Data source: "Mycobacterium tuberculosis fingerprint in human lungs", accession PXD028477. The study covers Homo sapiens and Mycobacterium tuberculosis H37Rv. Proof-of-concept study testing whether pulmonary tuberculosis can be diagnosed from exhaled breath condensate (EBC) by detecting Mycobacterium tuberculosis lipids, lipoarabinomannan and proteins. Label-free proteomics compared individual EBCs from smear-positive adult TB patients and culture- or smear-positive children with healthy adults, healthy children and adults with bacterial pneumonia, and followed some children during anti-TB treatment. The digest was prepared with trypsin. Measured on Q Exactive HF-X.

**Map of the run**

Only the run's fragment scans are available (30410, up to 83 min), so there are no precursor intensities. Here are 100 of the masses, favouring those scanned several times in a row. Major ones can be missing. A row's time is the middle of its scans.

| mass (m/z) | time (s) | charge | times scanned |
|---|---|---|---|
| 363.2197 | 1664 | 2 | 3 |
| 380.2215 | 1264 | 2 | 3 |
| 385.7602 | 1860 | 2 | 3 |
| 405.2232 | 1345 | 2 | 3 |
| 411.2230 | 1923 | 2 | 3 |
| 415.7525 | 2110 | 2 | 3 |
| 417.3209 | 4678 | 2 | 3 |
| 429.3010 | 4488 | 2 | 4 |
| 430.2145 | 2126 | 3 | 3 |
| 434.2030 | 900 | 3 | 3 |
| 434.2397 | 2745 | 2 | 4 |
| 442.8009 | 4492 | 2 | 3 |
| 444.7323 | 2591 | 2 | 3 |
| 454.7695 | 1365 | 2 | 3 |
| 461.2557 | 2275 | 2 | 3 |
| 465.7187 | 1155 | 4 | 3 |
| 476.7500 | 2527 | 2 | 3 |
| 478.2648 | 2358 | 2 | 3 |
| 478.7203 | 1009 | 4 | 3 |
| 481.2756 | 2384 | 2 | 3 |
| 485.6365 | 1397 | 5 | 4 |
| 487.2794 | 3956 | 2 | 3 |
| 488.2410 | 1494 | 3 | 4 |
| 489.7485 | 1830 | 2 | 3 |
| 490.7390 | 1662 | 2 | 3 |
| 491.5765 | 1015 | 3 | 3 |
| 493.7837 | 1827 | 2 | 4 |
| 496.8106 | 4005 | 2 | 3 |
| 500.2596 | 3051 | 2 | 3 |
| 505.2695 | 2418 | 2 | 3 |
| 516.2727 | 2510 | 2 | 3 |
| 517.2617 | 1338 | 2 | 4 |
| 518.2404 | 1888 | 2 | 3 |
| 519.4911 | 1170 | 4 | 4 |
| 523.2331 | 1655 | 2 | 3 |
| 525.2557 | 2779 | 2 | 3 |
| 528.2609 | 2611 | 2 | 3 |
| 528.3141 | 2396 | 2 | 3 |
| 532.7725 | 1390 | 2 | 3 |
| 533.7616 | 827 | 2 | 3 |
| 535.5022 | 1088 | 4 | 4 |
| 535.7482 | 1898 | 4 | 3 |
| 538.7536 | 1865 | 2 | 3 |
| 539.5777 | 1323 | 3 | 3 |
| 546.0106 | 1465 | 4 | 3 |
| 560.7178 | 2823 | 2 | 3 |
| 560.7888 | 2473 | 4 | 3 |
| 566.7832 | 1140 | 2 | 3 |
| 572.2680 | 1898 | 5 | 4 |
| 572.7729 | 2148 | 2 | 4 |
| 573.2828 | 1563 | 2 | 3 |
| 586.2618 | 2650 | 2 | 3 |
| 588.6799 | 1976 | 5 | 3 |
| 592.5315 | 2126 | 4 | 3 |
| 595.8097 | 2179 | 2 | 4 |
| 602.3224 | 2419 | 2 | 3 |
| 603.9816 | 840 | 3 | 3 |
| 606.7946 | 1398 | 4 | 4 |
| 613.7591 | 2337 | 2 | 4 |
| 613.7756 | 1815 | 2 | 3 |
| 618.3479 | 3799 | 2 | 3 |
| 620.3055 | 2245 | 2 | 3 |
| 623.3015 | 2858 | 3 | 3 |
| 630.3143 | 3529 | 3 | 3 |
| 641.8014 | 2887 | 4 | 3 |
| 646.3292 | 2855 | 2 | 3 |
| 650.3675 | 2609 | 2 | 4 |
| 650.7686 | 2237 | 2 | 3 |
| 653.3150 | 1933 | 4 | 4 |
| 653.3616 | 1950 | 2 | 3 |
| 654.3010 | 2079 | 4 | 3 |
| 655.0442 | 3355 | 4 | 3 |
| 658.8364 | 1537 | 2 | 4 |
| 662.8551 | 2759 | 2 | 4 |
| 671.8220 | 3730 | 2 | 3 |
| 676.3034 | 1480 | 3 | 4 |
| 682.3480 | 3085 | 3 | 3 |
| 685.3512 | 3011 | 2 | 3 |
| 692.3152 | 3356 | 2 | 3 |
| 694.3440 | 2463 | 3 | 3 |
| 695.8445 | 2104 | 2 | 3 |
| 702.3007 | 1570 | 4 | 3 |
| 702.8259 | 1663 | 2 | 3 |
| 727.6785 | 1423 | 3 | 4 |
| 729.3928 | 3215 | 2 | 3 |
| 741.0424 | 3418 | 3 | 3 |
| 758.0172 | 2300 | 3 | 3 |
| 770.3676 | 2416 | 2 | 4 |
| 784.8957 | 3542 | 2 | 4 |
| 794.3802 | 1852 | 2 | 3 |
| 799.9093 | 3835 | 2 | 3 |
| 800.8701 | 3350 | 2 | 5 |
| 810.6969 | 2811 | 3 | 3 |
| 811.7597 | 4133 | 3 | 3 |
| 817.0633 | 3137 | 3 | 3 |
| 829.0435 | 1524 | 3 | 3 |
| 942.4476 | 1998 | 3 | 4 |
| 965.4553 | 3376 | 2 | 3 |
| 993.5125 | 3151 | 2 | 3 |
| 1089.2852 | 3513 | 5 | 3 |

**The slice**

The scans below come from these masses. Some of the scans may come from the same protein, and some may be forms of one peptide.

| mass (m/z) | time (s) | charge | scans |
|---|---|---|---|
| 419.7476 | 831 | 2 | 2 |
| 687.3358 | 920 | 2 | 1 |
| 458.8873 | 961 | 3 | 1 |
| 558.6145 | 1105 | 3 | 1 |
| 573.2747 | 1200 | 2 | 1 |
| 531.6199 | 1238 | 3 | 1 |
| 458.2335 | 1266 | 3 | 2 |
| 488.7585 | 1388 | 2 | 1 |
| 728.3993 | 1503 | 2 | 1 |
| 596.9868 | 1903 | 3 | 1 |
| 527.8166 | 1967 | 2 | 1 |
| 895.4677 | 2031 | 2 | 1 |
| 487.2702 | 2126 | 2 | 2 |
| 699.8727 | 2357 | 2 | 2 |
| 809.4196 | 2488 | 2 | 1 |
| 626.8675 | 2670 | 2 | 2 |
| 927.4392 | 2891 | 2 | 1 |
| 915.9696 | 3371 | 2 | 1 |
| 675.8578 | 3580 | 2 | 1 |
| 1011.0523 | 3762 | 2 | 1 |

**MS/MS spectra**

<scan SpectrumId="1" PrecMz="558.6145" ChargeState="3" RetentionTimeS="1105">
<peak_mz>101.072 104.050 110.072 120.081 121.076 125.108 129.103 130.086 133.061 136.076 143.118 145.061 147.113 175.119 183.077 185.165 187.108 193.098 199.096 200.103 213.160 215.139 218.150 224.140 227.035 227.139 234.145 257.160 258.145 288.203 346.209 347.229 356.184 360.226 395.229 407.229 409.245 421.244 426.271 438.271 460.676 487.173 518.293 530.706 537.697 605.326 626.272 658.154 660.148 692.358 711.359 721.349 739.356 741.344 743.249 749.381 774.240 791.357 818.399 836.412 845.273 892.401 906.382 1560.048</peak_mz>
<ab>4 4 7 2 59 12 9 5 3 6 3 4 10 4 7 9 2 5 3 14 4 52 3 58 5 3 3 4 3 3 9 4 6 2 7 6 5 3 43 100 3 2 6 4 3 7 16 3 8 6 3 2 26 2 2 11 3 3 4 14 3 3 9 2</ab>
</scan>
Peptide: TMGHAGAIVSGSSGTAAAK
Confidence in the match: near certain, 99%
From: Succinate--CoA ligase [ADP-forming] subunit alpha (sucD, P9WGC7)
Fragment assignments: b8 at 739.36, b7 at 626.27, y10 at 836.41, y9 at 749.38, y1 at 147.11, y1-H2O at 129.10, y7 at 605.33, immonium H at 110.07, y6 at 518.29, y8 at 692.36, y1-NH3 at 130.09, y10-H2O at 818.40, y2 at 218.15, a8 at 711.36, b8-H2O at 721.35, y4 at 360.23

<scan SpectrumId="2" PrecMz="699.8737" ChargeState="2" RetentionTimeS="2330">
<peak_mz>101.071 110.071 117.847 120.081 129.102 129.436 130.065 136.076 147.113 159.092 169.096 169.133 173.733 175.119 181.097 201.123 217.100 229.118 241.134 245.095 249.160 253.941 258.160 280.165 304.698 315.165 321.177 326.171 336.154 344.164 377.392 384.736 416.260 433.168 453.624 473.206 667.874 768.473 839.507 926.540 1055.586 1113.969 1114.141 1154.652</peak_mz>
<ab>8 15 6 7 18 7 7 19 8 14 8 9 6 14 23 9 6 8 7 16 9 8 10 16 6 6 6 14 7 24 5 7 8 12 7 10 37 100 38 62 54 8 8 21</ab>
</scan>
Peptide: M(+15.99)PVESAPAALAAVR
Confidence in the match: near certain, 99%
From: Prephenate dehydratase (pheA, P9WIC3)
Fragment assignments: y8 at 768.47, y10 at 926.54, y11 at 1055.59, y9 at 839.51, p-CH4SO++ at 667.87, b3 at 344.16, b2-CH4SO at 181.10, y12 at 1154.65, b2 at 245.10, b3-CH4SO at 280.17, y1 at 175.12, PVE internal at 326.17, b4 at 473.21, VE-CO internal at 201.12, y4 at 416.26, VE internal at 229.12, AP internal at 169.10, y8++ at 384.74, a2 at 217.10

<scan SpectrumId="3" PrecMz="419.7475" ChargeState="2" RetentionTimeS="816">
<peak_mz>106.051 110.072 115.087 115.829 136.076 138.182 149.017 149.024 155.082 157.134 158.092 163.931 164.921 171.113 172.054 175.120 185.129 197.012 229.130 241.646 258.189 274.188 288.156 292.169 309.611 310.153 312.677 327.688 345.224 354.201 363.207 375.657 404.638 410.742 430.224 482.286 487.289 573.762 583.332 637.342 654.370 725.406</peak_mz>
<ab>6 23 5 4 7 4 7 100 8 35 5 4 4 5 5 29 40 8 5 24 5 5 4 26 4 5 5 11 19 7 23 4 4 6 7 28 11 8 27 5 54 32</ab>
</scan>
Peptide: LAATHAVR
Confidence in the match: near certain, 99%
From: Hydroxylase (Rv3094c, O05773)
Fragment assignments: y6 at 654.37, b2 at 185.13, a2 at 157.13, y7 at 725.41, y1 at 175.12, y4 at 482.29, y5 at 583.33, y5++ at 292.17, y4++ at 241.65, immonium H at 110.07, y7++ at 363.21, y3 at 345.22, y6++ at 327.69, y7-H2O++ at 354.20, p-H2O++ at 410.74, y6-NH3 at 637.34, y2 at 274.19, ATH internal at 310.15, y1-NH3 at 158.09, AV internal at 171.11

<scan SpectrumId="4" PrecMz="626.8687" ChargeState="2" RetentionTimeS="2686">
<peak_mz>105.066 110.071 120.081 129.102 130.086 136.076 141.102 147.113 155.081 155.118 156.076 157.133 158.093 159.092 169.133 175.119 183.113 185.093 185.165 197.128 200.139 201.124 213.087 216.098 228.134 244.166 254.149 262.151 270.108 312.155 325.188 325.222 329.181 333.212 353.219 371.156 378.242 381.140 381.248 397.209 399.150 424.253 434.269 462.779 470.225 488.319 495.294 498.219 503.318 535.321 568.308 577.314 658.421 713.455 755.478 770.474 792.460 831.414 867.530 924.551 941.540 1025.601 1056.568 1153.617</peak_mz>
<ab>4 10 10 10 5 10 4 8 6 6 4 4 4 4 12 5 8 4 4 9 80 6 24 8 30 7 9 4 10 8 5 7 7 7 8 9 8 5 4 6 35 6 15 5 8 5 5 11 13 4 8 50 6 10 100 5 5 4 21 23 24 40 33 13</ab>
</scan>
Peptide: NITGPGPIGLVSK
Confidence in the match: near certain, 99%
From: Succinate--CoA ligase [ADP-forming] subunit alpha (sucD, P9WGC7)
Fragment assignments: a2 at 200.14, y11 at 1025.60, b2 at 228.13, y10 at 924.55, y9 at 867.53, y9++ at 434.27, y5 at 503.32, y7 at 713.46, y1-H2O at 129.10, b3-NH3 at 312.16, y1 at 147.11, b3 at 329.18, y3 at 333.21, y8 at 770.47, y10++ at 462.78, GPIG internal at 325.19, y1-NH3 at 130.09, PIGL internal at 381.25, PGPIGL internal at 535.32

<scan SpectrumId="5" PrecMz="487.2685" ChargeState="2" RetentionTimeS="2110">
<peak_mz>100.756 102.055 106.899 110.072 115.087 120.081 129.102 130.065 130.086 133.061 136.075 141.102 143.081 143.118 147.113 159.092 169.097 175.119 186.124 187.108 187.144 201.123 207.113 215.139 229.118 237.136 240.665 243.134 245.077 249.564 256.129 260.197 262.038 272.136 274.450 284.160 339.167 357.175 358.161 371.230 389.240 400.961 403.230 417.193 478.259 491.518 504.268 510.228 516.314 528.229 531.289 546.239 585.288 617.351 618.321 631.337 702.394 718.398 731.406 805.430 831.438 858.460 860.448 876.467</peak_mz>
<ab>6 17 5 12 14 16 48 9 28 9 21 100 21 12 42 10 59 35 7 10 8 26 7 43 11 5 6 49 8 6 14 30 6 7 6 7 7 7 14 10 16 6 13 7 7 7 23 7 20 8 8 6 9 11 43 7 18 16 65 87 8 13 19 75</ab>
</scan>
Peptide: PASTIDELK
Confidence in the match: very likely, 90%
From: Immunogenic protein MPT70 (mpt70, P9WNF5)
Fragment assignments: a2 at 141.10, y7 at 805.43, y8 at 876.47, b2 at 169.10, EL internal at 243.13, y1-H2O at 129.10, TI internal at 215.14, y1 at 147.11, y2 at 260.20, y1-NH3 at 130.09, ID-CO internal at 201.12, y4 at 504.27, immonium E at 102.06, y6 at 718.40, y3 at 389.24, IDE internal at 358.16, b3 at 256.13, y8-H2O at 858.46, ID internal at 229.12, y5 at 617.35, y3-H2O at 371.23, b6 at 585.29, TI-CO internal at 187.14, DE internal at 245.08, b4-H2O at 339.17, p-H2O++ at 478.26, b4 at 357.18

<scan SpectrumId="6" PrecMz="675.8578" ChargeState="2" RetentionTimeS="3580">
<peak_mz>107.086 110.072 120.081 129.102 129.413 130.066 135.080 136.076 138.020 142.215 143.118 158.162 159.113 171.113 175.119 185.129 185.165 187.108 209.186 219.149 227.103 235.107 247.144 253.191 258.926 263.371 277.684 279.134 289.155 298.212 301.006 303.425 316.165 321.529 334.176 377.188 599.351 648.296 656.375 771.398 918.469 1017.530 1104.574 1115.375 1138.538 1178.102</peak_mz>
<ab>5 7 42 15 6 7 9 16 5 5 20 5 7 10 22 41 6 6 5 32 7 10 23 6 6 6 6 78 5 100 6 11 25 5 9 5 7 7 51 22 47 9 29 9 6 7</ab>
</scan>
Peptide: VFSVFDGPIVDR
Confidence in the match: near certain, 99%
From: Hydroxylase (Rv3094c, O05773)
Fragment assignments: y6 at 656.38, y8 at 918.47, immonium F at 120.08, a2 at 219.15, y10 at 1104.57, b3-H2O at 316.17, b2 at 247.14, y7 at 771.40, y1 at 175.12, FS internal at 235.11, b3 at 334.18, y9 at 1017.53, y5 at 599.35, SV-CO internal at 159.11, SV internal at 187.11

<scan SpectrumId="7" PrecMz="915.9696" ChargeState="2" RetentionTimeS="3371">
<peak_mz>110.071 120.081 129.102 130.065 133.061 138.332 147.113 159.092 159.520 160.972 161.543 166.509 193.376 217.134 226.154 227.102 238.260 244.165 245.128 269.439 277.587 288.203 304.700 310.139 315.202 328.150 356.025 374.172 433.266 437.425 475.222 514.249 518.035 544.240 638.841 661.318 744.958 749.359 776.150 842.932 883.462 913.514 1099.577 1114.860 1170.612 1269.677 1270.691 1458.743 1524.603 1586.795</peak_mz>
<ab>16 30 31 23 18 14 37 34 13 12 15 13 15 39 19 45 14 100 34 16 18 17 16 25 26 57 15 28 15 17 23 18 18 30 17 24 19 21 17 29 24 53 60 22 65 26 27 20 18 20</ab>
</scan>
Peptide: FPETSVAGEPITTWAPK
Confidence in the match: near certain, 99%
From: Uncharacterized protein Rv1708 (Rv1708, P9WLT1)
Fragment assignments: y2 at 244.17, y11 at 1170.61, y10 at 1099.58, PET internal at 328.15, y8 at 913.51, PE internal at 227.10, a2 at 217.13, y1 at 147.11, b2 at 245.13, immonium W at 159.09, y1-H2O at 129.10, immonium F at 120.08, b5-H2O at 544.24, b3 at 374.17, y12 iso1 at 1270.69, y12 at 1269.68, y3 at 315.20, PET-H2O internal at 310.14, b6 at 661.32, b4 at 475.22, y15 at 1586.80, y2-H2O at 226.15, PETSV internal at 514.25

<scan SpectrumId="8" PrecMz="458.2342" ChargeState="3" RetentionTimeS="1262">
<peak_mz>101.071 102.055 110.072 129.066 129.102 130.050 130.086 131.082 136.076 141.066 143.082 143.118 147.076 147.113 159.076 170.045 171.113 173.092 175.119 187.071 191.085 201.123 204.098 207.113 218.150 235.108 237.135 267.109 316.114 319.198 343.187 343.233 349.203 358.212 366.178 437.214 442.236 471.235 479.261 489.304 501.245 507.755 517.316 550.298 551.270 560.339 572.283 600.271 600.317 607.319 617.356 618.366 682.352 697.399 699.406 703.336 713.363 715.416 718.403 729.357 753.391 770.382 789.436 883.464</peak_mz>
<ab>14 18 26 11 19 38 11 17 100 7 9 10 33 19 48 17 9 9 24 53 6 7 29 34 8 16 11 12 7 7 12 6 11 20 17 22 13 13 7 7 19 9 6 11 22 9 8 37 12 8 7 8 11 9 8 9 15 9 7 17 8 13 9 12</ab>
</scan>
Peptide: TGLSMGEHAAVTAK
Confidence in the match: near certain, 99%
From: Probable acetyl-CoA acyltransferase FadA2 (3-ketoacyl-CoA thiolase) (Beta-ketothiolase) (fadA2, O86361)
Fragment assignments: b2 at 159.08, immonium H at 110.07, y11++ at 551.27, y1-H2O at 129.10, y1 at 147.11, immonium E at 102.06, a2 at 131.08, y9++ at 442.24, y9 at 883.46, y1-NH3 at 130.09, y7++ at 349.20, y7 at 697.40, y10++ at 507.76, y6 at 560.34, y2 at 218.15, b2-H2O at 141.07, y3 at 319.20, y5 at 489.30, y2-NH3 at 201.12
Further peaks fit a co-eluting peptide: YAVHEIGQ (2+), giving y1 at 147.08, y2 at 204.10, b2 at 235.11, b4 at 471.24, y6 at 682.35, b6 at 713.36, y7 at 753.39, b7 at 770.38

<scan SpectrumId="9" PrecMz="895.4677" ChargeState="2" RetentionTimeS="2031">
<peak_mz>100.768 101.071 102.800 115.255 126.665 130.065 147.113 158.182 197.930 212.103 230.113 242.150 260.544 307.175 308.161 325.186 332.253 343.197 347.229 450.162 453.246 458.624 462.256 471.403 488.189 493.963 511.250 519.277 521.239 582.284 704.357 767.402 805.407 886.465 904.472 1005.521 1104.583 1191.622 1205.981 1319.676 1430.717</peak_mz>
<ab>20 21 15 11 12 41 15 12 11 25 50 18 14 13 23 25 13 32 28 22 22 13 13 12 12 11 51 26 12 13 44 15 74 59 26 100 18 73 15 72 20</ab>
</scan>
Peptide: QTLQGASVTVTGQGN(+0.98)SLK
Confidence in the match: near certain, 98%
From: Immunogenic protein MPT70 (mpt70, P9WNF5)
Fragment assignments: y10 at 1005.52, y8 at 805.41, y12 at 1191.62, y14 at 1319.68, b9 at 886.47, b5-NH3 at 511.25, b2 at 230.11, y7 at 704.36, b3 at 343.20, y3 at 347.23, y9 at 904.47, y5 at 519.28, b3-H2O at 325.19, b2-H2O at 212.10, b4-H2O at 453.25, a1 at 101.07, y15-NH3 at 1430.72, LQ internal at 242.15, y11 at 1104.58, y1 at 147.11, b8-H2O at 767.40, y4 at 462.26, b6-NH3 at 582.28

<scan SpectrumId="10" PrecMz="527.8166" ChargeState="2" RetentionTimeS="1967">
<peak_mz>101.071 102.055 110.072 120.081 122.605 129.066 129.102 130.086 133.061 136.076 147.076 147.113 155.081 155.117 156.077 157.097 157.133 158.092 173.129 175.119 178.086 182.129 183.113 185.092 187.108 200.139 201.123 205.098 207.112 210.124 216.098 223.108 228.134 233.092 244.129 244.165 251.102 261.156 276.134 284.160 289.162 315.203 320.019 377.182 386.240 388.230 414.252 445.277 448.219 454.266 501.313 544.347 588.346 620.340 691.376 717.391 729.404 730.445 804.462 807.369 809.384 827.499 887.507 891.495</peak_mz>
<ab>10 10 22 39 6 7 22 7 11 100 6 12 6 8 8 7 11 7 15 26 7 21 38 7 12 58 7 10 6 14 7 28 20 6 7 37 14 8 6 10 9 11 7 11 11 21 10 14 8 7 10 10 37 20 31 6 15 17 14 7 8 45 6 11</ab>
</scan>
Peptide: QVPSVVALNK
Confidence in the match: near certain, 99%
From: Hydroxylase (Rv3094c, O05773)
Fragment assignments: a2 at 200.14, y8 at 827.50, y1-H2O at 129.10, b2 at 228.13, y7 at 730.45, b2-H2O at 210.12, y4 at 445.28, y1 at 147.11, b9-NH3 at 891.50, VPS internal at 284.16, a1 at 101.07, y5 at 544.35, y8++ at 414.25, y2 at 261.16, y2-NH3 at 244.13, y1-NH3 at 130.09, PSVVA internal at 454.27
Further peaks fit a co-eluting peptide: YSIAAYAAPK (2+), giving y2 at 244.17, b2 at 251.10, y3 at 315.20, y4 at 386.24, y6 at 620.34, y7 at 691.38, y8 at 804.46

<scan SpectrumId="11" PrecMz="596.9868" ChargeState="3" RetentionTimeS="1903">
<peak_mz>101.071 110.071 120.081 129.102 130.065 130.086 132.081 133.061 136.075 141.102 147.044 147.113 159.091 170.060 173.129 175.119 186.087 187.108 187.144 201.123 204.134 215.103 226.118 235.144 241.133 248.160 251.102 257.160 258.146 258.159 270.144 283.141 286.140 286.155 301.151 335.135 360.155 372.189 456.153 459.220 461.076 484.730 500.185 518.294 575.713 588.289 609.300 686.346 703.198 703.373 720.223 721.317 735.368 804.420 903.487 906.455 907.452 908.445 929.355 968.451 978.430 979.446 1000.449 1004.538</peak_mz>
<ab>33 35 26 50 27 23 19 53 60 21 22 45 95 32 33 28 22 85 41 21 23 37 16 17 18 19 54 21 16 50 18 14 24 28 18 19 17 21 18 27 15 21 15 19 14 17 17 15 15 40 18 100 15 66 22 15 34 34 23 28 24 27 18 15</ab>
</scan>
Compared with scan 9, the neutral mass is about 0.98 Da lighter. Recurring here: that scan's y1. Shifted by that mass: scan 9's y5 to 518.29, y7 to 703.37, y8 to 804.42, y9 to 903.49, y10 to 1004.54.
Peptide: QTLQGASVTVTGQGNSLK
Confidence in the match: very likely, 90%
From: Immunogenic protein MPT70 (mpt70, P9WNF5)
Fragment assignments: y8 at 804.42, y1-H2O at 129.10, y1 at 147.11, y7 at 703.37, a1 at 101.07, y1-NH3 at 130.09, y9 at 903.49, y5 at 518.29, y10 at 1004.54, b7 at 686.35

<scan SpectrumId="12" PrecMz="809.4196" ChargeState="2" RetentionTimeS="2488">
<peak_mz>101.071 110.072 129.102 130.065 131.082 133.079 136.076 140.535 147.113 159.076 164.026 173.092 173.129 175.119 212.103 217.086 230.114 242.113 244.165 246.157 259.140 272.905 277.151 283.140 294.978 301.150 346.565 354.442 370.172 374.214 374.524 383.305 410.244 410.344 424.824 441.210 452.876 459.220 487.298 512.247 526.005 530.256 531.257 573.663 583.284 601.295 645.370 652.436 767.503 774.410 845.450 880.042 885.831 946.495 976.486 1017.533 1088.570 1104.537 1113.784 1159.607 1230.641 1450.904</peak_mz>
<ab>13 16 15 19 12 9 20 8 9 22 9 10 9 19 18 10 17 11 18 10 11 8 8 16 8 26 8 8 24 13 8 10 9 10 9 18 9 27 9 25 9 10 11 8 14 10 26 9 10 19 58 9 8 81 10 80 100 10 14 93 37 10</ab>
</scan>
Peptide: SATQAAAATAESALGAAR
Confidence in the match: very likely, 90%
From: Hydroxylase (Rv3094c, O05773)
Fragment assignments: y12 at 1088.57, y13 at 1159.61, y10 at 946.50, y11 at 1017.53, y9 at 845.45, y14 at 1230.64, b5 at 459.22, y7 at 645.37, ATQ internal at 301.15, b6-H2O at 512.25, b4-H2O at 370.17, b2 at 159.08, y1 at 175.12, y8 at 774.41, b5-H2O at 441.21, TQ-H2O internal at 212.10, TQ internal at 230.11, ATQ-H2O internal at 283.14, b7-H2O at 583.28, immonium Q at 101.07, y4 at 374.21, a2 at 131.08, b3-H2O at 242.11, b6 at 530.26, AT internal at 173.09, b7 at 601.30, y2 at 246.16, y5 at 487.30

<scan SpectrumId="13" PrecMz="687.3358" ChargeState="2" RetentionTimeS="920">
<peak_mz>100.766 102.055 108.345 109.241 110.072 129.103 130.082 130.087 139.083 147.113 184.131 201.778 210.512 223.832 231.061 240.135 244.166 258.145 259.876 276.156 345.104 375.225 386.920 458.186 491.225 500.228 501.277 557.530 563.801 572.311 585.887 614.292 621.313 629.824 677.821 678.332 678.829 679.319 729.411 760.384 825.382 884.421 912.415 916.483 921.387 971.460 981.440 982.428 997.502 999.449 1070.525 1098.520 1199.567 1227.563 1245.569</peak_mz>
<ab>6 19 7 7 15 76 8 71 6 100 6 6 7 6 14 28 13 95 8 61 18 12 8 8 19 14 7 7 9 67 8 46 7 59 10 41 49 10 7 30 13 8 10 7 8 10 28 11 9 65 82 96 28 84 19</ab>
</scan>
Peptide: DDNLRPNSSVEK
Confidence in the match: near certain, 99%
From: Probable acetyl-CoA acyltransferase FadA2 (3-ketoacyl-CoA thiolase) (Beta-ketothiolase) (fadA2, O86361)
Fragment assignments: y1 at 147.11, b10 at 1098.52, y2-H2O at 258.15, b11 at 1227.56, a10 at 1070.53, y1-H2O at 129.10, y1-NH3 at 130.09, y10++ at 572.31, b9 at 999.45, y2 at 276.16, y11++ at 629.82, p-NH3++ at 678.83, b5 at 614.29, p-H2O++ at 678.33, y7 at 760.38, b9-H2O at 981.44, a11 at 1199.57, b9-H2O++ at 491.23, immonium E at 102.06, b3 at 345.10, b9++ at 500.23, b2 at 231.06, b7 at 825.38, y3 at 375.23, b9-NH3 at 982.43, b8 at 912.42, a9 at 971.46, y10-NH3++ at 563.80, a8 at 884.42, b4 at 458.19, y11-NH3++ at 621.31, y8 at 916.48

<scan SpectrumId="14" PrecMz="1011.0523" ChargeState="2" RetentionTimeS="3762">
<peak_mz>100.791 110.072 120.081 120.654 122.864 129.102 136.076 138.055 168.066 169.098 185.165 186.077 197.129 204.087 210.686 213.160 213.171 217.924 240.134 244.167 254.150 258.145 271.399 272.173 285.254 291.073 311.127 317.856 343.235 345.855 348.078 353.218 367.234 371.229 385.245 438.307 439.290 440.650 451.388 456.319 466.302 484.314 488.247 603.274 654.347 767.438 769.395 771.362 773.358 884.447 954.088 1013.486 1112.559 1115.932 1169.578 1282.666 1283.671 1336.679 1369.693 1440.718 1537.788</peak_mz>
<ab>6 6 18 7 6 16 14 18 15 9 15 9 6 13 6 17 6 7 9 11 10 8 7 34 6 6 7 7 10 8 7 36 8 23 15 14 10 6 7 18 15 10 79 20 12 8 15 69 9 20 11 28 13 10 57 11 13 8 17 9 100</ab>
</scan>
Peptide: LVGTLPASLGVEIPAN(+0.98)SEPR
Confidence in the match: near certain, 99%
From: Probable acetyl-CoA acyltransferase FadA2 (3-ketoacyl-CoA thiolase) (Beta-ketothiolase) (fadA2, O86361)
Fragment assignments: y15 at 1537.79, y4 at 488.25, y7 at 771.36, y11 at 1169.58, b4-H2O at 353.22, y2 at 272.17, y9 at 1013.49, b4 at 371.23, y5 at 603.27, y8 at 884.45, a5 at 456.32, y13 at 1369.69, b2 at 213.16, b5-H2O at 466.30, y15++ at 769.40, a2 at 185.17, y10 at 1112.56, y12 iso1 at 1283.67, y12 at 1282.67, b5 at 484.31, a4 at 343.24, VGT-H2O internal at 240.13, PA internal at 169.10, VGT internal at 258.15

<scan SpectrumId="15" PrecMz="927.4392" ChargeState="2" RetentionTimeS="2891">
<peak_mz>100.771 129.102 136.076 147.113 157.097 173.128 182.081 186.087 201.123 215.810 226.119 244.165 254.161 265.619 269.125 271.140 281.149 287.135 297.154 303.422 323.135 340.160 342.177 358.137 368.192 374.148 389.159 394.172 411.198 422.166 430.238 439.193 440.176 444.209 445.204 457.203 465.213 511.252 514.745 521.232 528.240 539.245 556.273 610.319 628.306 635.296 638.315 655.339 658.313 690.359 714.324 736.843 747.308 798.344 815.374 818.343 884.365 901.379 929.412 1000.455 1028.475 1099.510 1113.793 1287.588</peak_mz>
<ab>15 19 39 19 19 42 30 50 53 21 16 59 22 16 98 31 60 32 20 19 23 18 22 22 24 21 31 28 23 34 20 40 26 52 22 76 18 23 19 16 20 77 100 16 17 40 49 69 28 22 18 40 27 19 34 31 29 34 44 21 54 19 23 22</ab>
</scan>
Peptide: VGNADVVC(+57.02)GGVSTANATVY
Confidence in the match: near certain, 99%
From: Immunogenic protein MPT70 (mpt70, P9WNF5)
Fragment assignments: b6 at 556.27, TAN-H2O internal at 269.13, b6-NH3 at 539.25, b5 at 457.20, b7 at 655.34, y2 at 281.15, b11 at 1028.48, y6 at 638.32, b10 at 929.41, b5-H2O at 439.19, immonium Y at 136.08, b8 at 815.37, TAN internal at 287.14, b3 at 271.14, y1 at 182.08, b5-NH3 at 440.18, GNAD internal at 358.14, b4 at 342.18, b14 at 1287.59, VC(+57.02)GG internal at 374.15, a2 at 129.10, b8-NH3 at 798.34, b2 at 157.10

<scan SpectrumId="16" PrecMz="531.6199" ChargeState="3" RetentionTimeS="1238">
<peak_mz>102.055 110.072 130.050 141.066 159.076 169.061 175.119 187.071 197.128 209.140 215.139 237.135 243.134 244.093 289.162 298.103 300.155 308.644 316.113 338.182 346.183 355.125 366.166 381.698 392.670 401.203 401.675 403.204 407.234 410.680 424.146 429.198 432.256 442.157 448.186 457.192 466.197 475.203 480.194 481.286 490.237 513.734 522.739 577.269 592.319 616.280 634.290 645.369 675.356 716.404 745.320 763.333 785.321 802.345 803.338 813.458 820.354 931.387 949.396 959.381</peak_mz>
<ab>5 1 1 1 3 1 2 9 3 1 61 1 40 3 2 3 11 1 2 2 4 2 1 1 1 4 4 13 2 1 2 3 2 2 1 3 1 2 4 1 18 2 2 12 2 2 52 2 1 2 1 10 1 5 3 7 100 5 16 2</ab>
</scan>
Peptide: HVVAGQTSPANVVGTR
Confidence in the match: very likely, 90%
From: Immunogenic protein MPT70 (mpt70, P9WNF5)
Fragment assignments: y8 at 813.46, y1 at 175.12, b7-H2O++ at 338.18, y6 at 645.37, y4 at 432.26, b6 at 592.32, y7 at 716.40, a2 at 209.14, b2 at 237.14, immonium H at 110.07, b8-H2O++ at 381.70, b7-H2O at 675.36

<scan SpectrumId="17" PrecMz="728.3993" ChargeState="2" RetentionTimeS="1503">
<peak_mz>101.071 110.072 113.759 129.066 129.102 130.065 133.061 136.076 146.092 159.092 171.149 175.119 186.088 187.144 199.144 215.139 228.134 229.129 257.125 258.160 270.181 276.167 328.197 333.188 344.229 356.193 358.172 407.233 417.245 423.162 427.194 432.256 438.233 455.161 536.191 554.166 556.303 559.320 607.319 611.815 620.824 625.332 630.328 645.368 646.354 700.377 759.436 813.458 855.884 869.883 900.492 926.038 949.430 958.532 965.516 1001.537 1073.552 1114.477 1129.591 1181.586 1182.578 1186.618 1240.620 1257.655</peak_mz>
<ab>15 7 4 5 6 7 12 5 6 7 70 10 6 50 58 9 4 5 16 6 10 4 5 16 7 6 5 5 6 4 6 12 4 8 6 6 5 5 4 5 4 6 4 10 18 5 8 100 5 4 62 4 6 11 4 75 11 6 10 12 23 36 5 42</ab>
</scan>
Against scan 16, this peptide measures about 137.05 Da lighter. Shared peaks include that scan's y1, y4, y6 and y8.
Peptide: VVAGQTSPANVVGTR
Confidence in the match: near certain, 99%
From: Immunogenic protein MPT70 (mpt70, P9WNF5)
Fragment assignments: y8 at 813.46, y10 at 1001.54, a2 at 171.15, y9 at 900.49, b2 at 199.14, y13 at 1257.66, y12 at 1186.62, AGQ internal at 257.13, y3 at 333.19, immonium Q at 101.07, y4 at 432.26, y11 at 1129.59, y1 at 175.12, y6 at 645.37, b3 at 270.18, GQ internal at 186.09, VAGQ internal at 356.19, b7-H2O at 625.33, AG internal at 129.07, y8++ at 407.23, AGQT internal at 358.17, y13-NH3 at 1240.62, y2 at 276.17, y13-NH3++ at 620.82, b5-NH3 at 438.23, VAG internal at 228.13

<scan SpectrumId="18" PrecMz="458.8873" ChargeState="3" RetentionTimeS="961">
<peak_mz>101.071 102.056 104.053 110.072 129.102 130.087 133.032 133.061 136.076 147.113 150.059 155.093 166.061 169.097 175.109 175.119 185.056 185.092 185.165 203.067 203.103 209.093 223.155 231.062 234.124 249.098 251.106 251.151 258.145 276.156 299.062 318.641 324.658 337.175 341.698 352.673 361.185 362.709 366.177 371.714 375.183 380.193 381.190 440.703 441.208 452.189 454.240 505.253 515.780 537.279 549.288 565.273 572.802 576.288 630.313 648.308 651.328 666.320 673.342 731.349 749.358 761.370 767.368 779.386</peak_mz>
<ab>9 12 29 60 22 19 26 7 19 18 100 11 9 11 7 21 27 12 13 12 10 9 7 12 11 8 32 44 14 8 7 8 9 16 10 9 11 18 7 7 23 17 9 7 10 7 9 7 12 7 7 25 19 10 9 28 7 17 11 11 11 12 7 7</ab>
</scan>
Compared with scan 13, this peptide measures about 0.98 Da heavier. Recurring here: scan 13's b2, y1 and y2. Moved by the same mass, divided by the ion's charge: that scan's y7 to 761.37, y10++ to 572.80, y11++ to 630.31.
Peptide: DDNLRPN(+0.98)SSVEK
Confidence in the match: near certain, 98%
From: Probable acetyl-CoA acyltransferase FadA2 (3-ketoacyl-CoA thiolase) (Beta-ketothiolase) (fadA2, O86361)
Fragment assignments: y1-H2O at 129.10, y10++ at 572.80, y1-NH3 at 130.09, y1 at 147.11, y2-H2O at 258.15, a2 at 203.07, immonium E at 102.06, y7 at 761.37, b2 at 231.06, y9++ at 515.78, y11++ at 630.31, y7++ at 381.19, y2 at 276.16, y5 at 549.29

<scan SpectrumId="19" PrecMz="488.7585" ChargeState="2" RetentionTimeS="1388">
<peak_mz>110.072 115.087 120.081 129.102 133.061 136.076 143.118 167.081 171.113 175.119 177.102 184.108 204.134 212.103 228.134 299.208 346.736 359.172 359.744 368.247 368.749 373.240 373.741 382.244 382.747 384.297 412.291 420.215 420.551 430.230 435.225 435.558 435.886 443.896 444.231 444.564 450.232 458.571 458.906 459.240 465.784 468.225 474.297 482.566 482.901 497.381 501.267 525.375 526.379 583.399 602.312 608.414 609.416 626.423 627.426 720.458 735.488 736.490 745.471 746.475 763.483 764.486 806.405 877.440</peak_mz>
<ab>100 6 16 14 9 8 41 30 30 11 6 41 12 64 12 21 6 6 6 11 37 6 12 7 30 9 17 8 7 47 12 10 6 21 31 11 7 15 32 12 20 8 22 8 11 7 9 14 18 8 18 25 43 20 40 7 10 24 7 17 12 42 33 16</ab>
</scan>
Peptide: VAGFTAPEGK
Confidence in the match: near certain, 99%
From: Succinate--CoA ligase [ADP-forming] subunit alpha (sucD, P9WGC7)
Fragment assignments: y4 at 430.23, a2 at 143.12, y8 at 806.41, b2 at 171.11, y6 at 602.31, y9 at 877.44, immonium F at 120.08, y1-H2O at 129.10, b3 at 228.13, y2 at 204.13, y5 at 501.27

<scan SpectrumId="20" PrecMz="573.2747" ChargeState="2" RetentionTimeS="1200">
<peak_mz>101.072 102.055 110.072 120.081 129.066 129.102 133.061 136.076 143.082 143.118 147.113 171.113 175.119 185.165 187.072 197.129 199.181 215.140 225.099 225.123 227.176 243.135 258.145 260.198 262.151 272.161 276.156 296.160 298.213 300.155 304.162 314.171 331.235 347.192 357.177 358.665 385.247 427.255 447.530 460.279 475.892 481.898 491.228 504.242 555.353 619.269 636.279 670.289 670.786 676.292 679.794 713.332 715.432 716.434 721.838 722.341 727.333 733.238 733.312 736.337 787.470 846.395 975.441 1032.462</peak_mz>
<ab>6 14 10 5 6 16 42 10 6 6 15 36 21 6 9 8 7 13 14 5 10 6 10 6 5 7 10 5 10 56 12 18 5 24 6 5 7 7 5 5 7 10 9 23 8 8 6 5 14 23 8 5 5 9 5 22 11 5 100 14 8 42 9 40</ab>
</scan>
Peptide: IGEIGGDAEER
Confidence in the match: near certain, 99%
From: Succinate--CoA ligase [ADP-forming] subunit alpha (sucD, P9WGC7)
Fragment assignments: y7 at 733.31, b3 at 300.16, y8 at 846.40, y10 at 1032.46, b2 at 171.11, y4 at 504.24, y6 at 676.29, y1 at 175.12, immonium E at 102.06, EI-CO internal at 215.14, y2 at 304.16, GE internal at 187.07, y9 at 975.44, y5 at 619.27, a3 at 272.16, EI internal at 243.14, a2 at 143.12, GEIG internal at 357.18, EI-H2O internal at 225.12

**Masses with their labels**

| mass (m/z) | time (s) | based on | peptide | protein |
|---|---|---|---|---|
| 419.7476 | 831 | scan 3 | LAATHAVR | Hydroxylase (O05773) |
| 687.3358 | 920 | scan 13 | DDNLRPNSSVEK | fadA2 |
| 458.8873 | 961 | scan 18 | DDNLRPN(+0.98)SSVEK | fadA2 |
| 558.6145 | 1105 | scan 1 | TMGHAGAIVSGSSGTAAAK | sucD |
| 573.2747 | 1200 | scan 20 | IGEIGGDAEER | sucD |
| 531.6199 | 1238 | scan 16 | HVVAGQTSPANVVGTR | mpt70 |
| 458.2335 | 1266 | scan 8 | TGLSMGEHAAVTAK | fadA2 |
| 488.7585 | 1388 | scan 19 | VAGFTAPEGK | sucD |
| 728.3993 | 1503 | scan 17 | VVAGQTSPANVVGTR | mpt70 |
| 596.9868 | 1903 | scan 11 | QTLQGASVTVTGQGNSLK | mpt70 |
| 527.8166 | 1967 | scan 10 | QVPSVVALNK | Hydroxylase (O05773) |
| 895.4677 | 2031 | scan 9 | QTLQGASVTVTGQGN(+0.98)SLK | mpt70 |
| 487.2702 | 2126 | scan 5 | PASTIDELK | mpt70 |
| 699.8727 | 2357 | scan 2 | M(+15.99)PVESAPAALAAVR | pheA |
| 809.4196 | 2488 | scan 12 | SATQAAAATAESALGAAR | Hydroxylase (O05773) |
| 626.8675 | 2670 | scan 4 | NITGPGPIGLVSK | sucD |
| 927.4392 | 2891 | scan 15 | VGNADVVC(+57.02)GGVSTANATVY | mpt70 |
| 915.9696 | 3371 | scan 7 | FPETSVAGEPITTWAPK | Rv1708 |
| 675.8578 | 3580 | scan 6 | VFSVFDGPIVDR | Hydroxylase (O05773) |
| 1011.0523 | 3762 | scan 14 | LVGTLPASLGVEIPAN(+0.98)SEPR | fadA2 |

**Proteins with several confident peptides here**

- Scans 1, 4, 19 and 20: 4 peptides of Succinate--CoA ligase [ADP-forming] subunit alpha (sucD, P9WGC7). These scans cover residues 155-167, 219-229 and 246-274 of its 303 residues.
- Scans 3, 6, 10 and 12: 4 peptides of Hydroxylase (Rv3094c, O05773). These scans cover residues 156-165, 199-210, 260-277 and 307-314 of its 376 residues.
- Scans 5, 9, 11, 15, 16 and 17: 5 peptides of Immunogenic protein MPT70 (mpt70, P9WNF5). These scans cover residues 110-118 and 131-183 of its 193 residues.
- Scans 8, 13, 14 and 18: 3 peptides of Probable acetyl-CoA acyltransferase FadA2 (3-ketoacyl-CoA thiolase) (Beta-ketothiolase) (fadA2, O86361). These scans cover residues 159-192 and 234-245 of its 440 residues.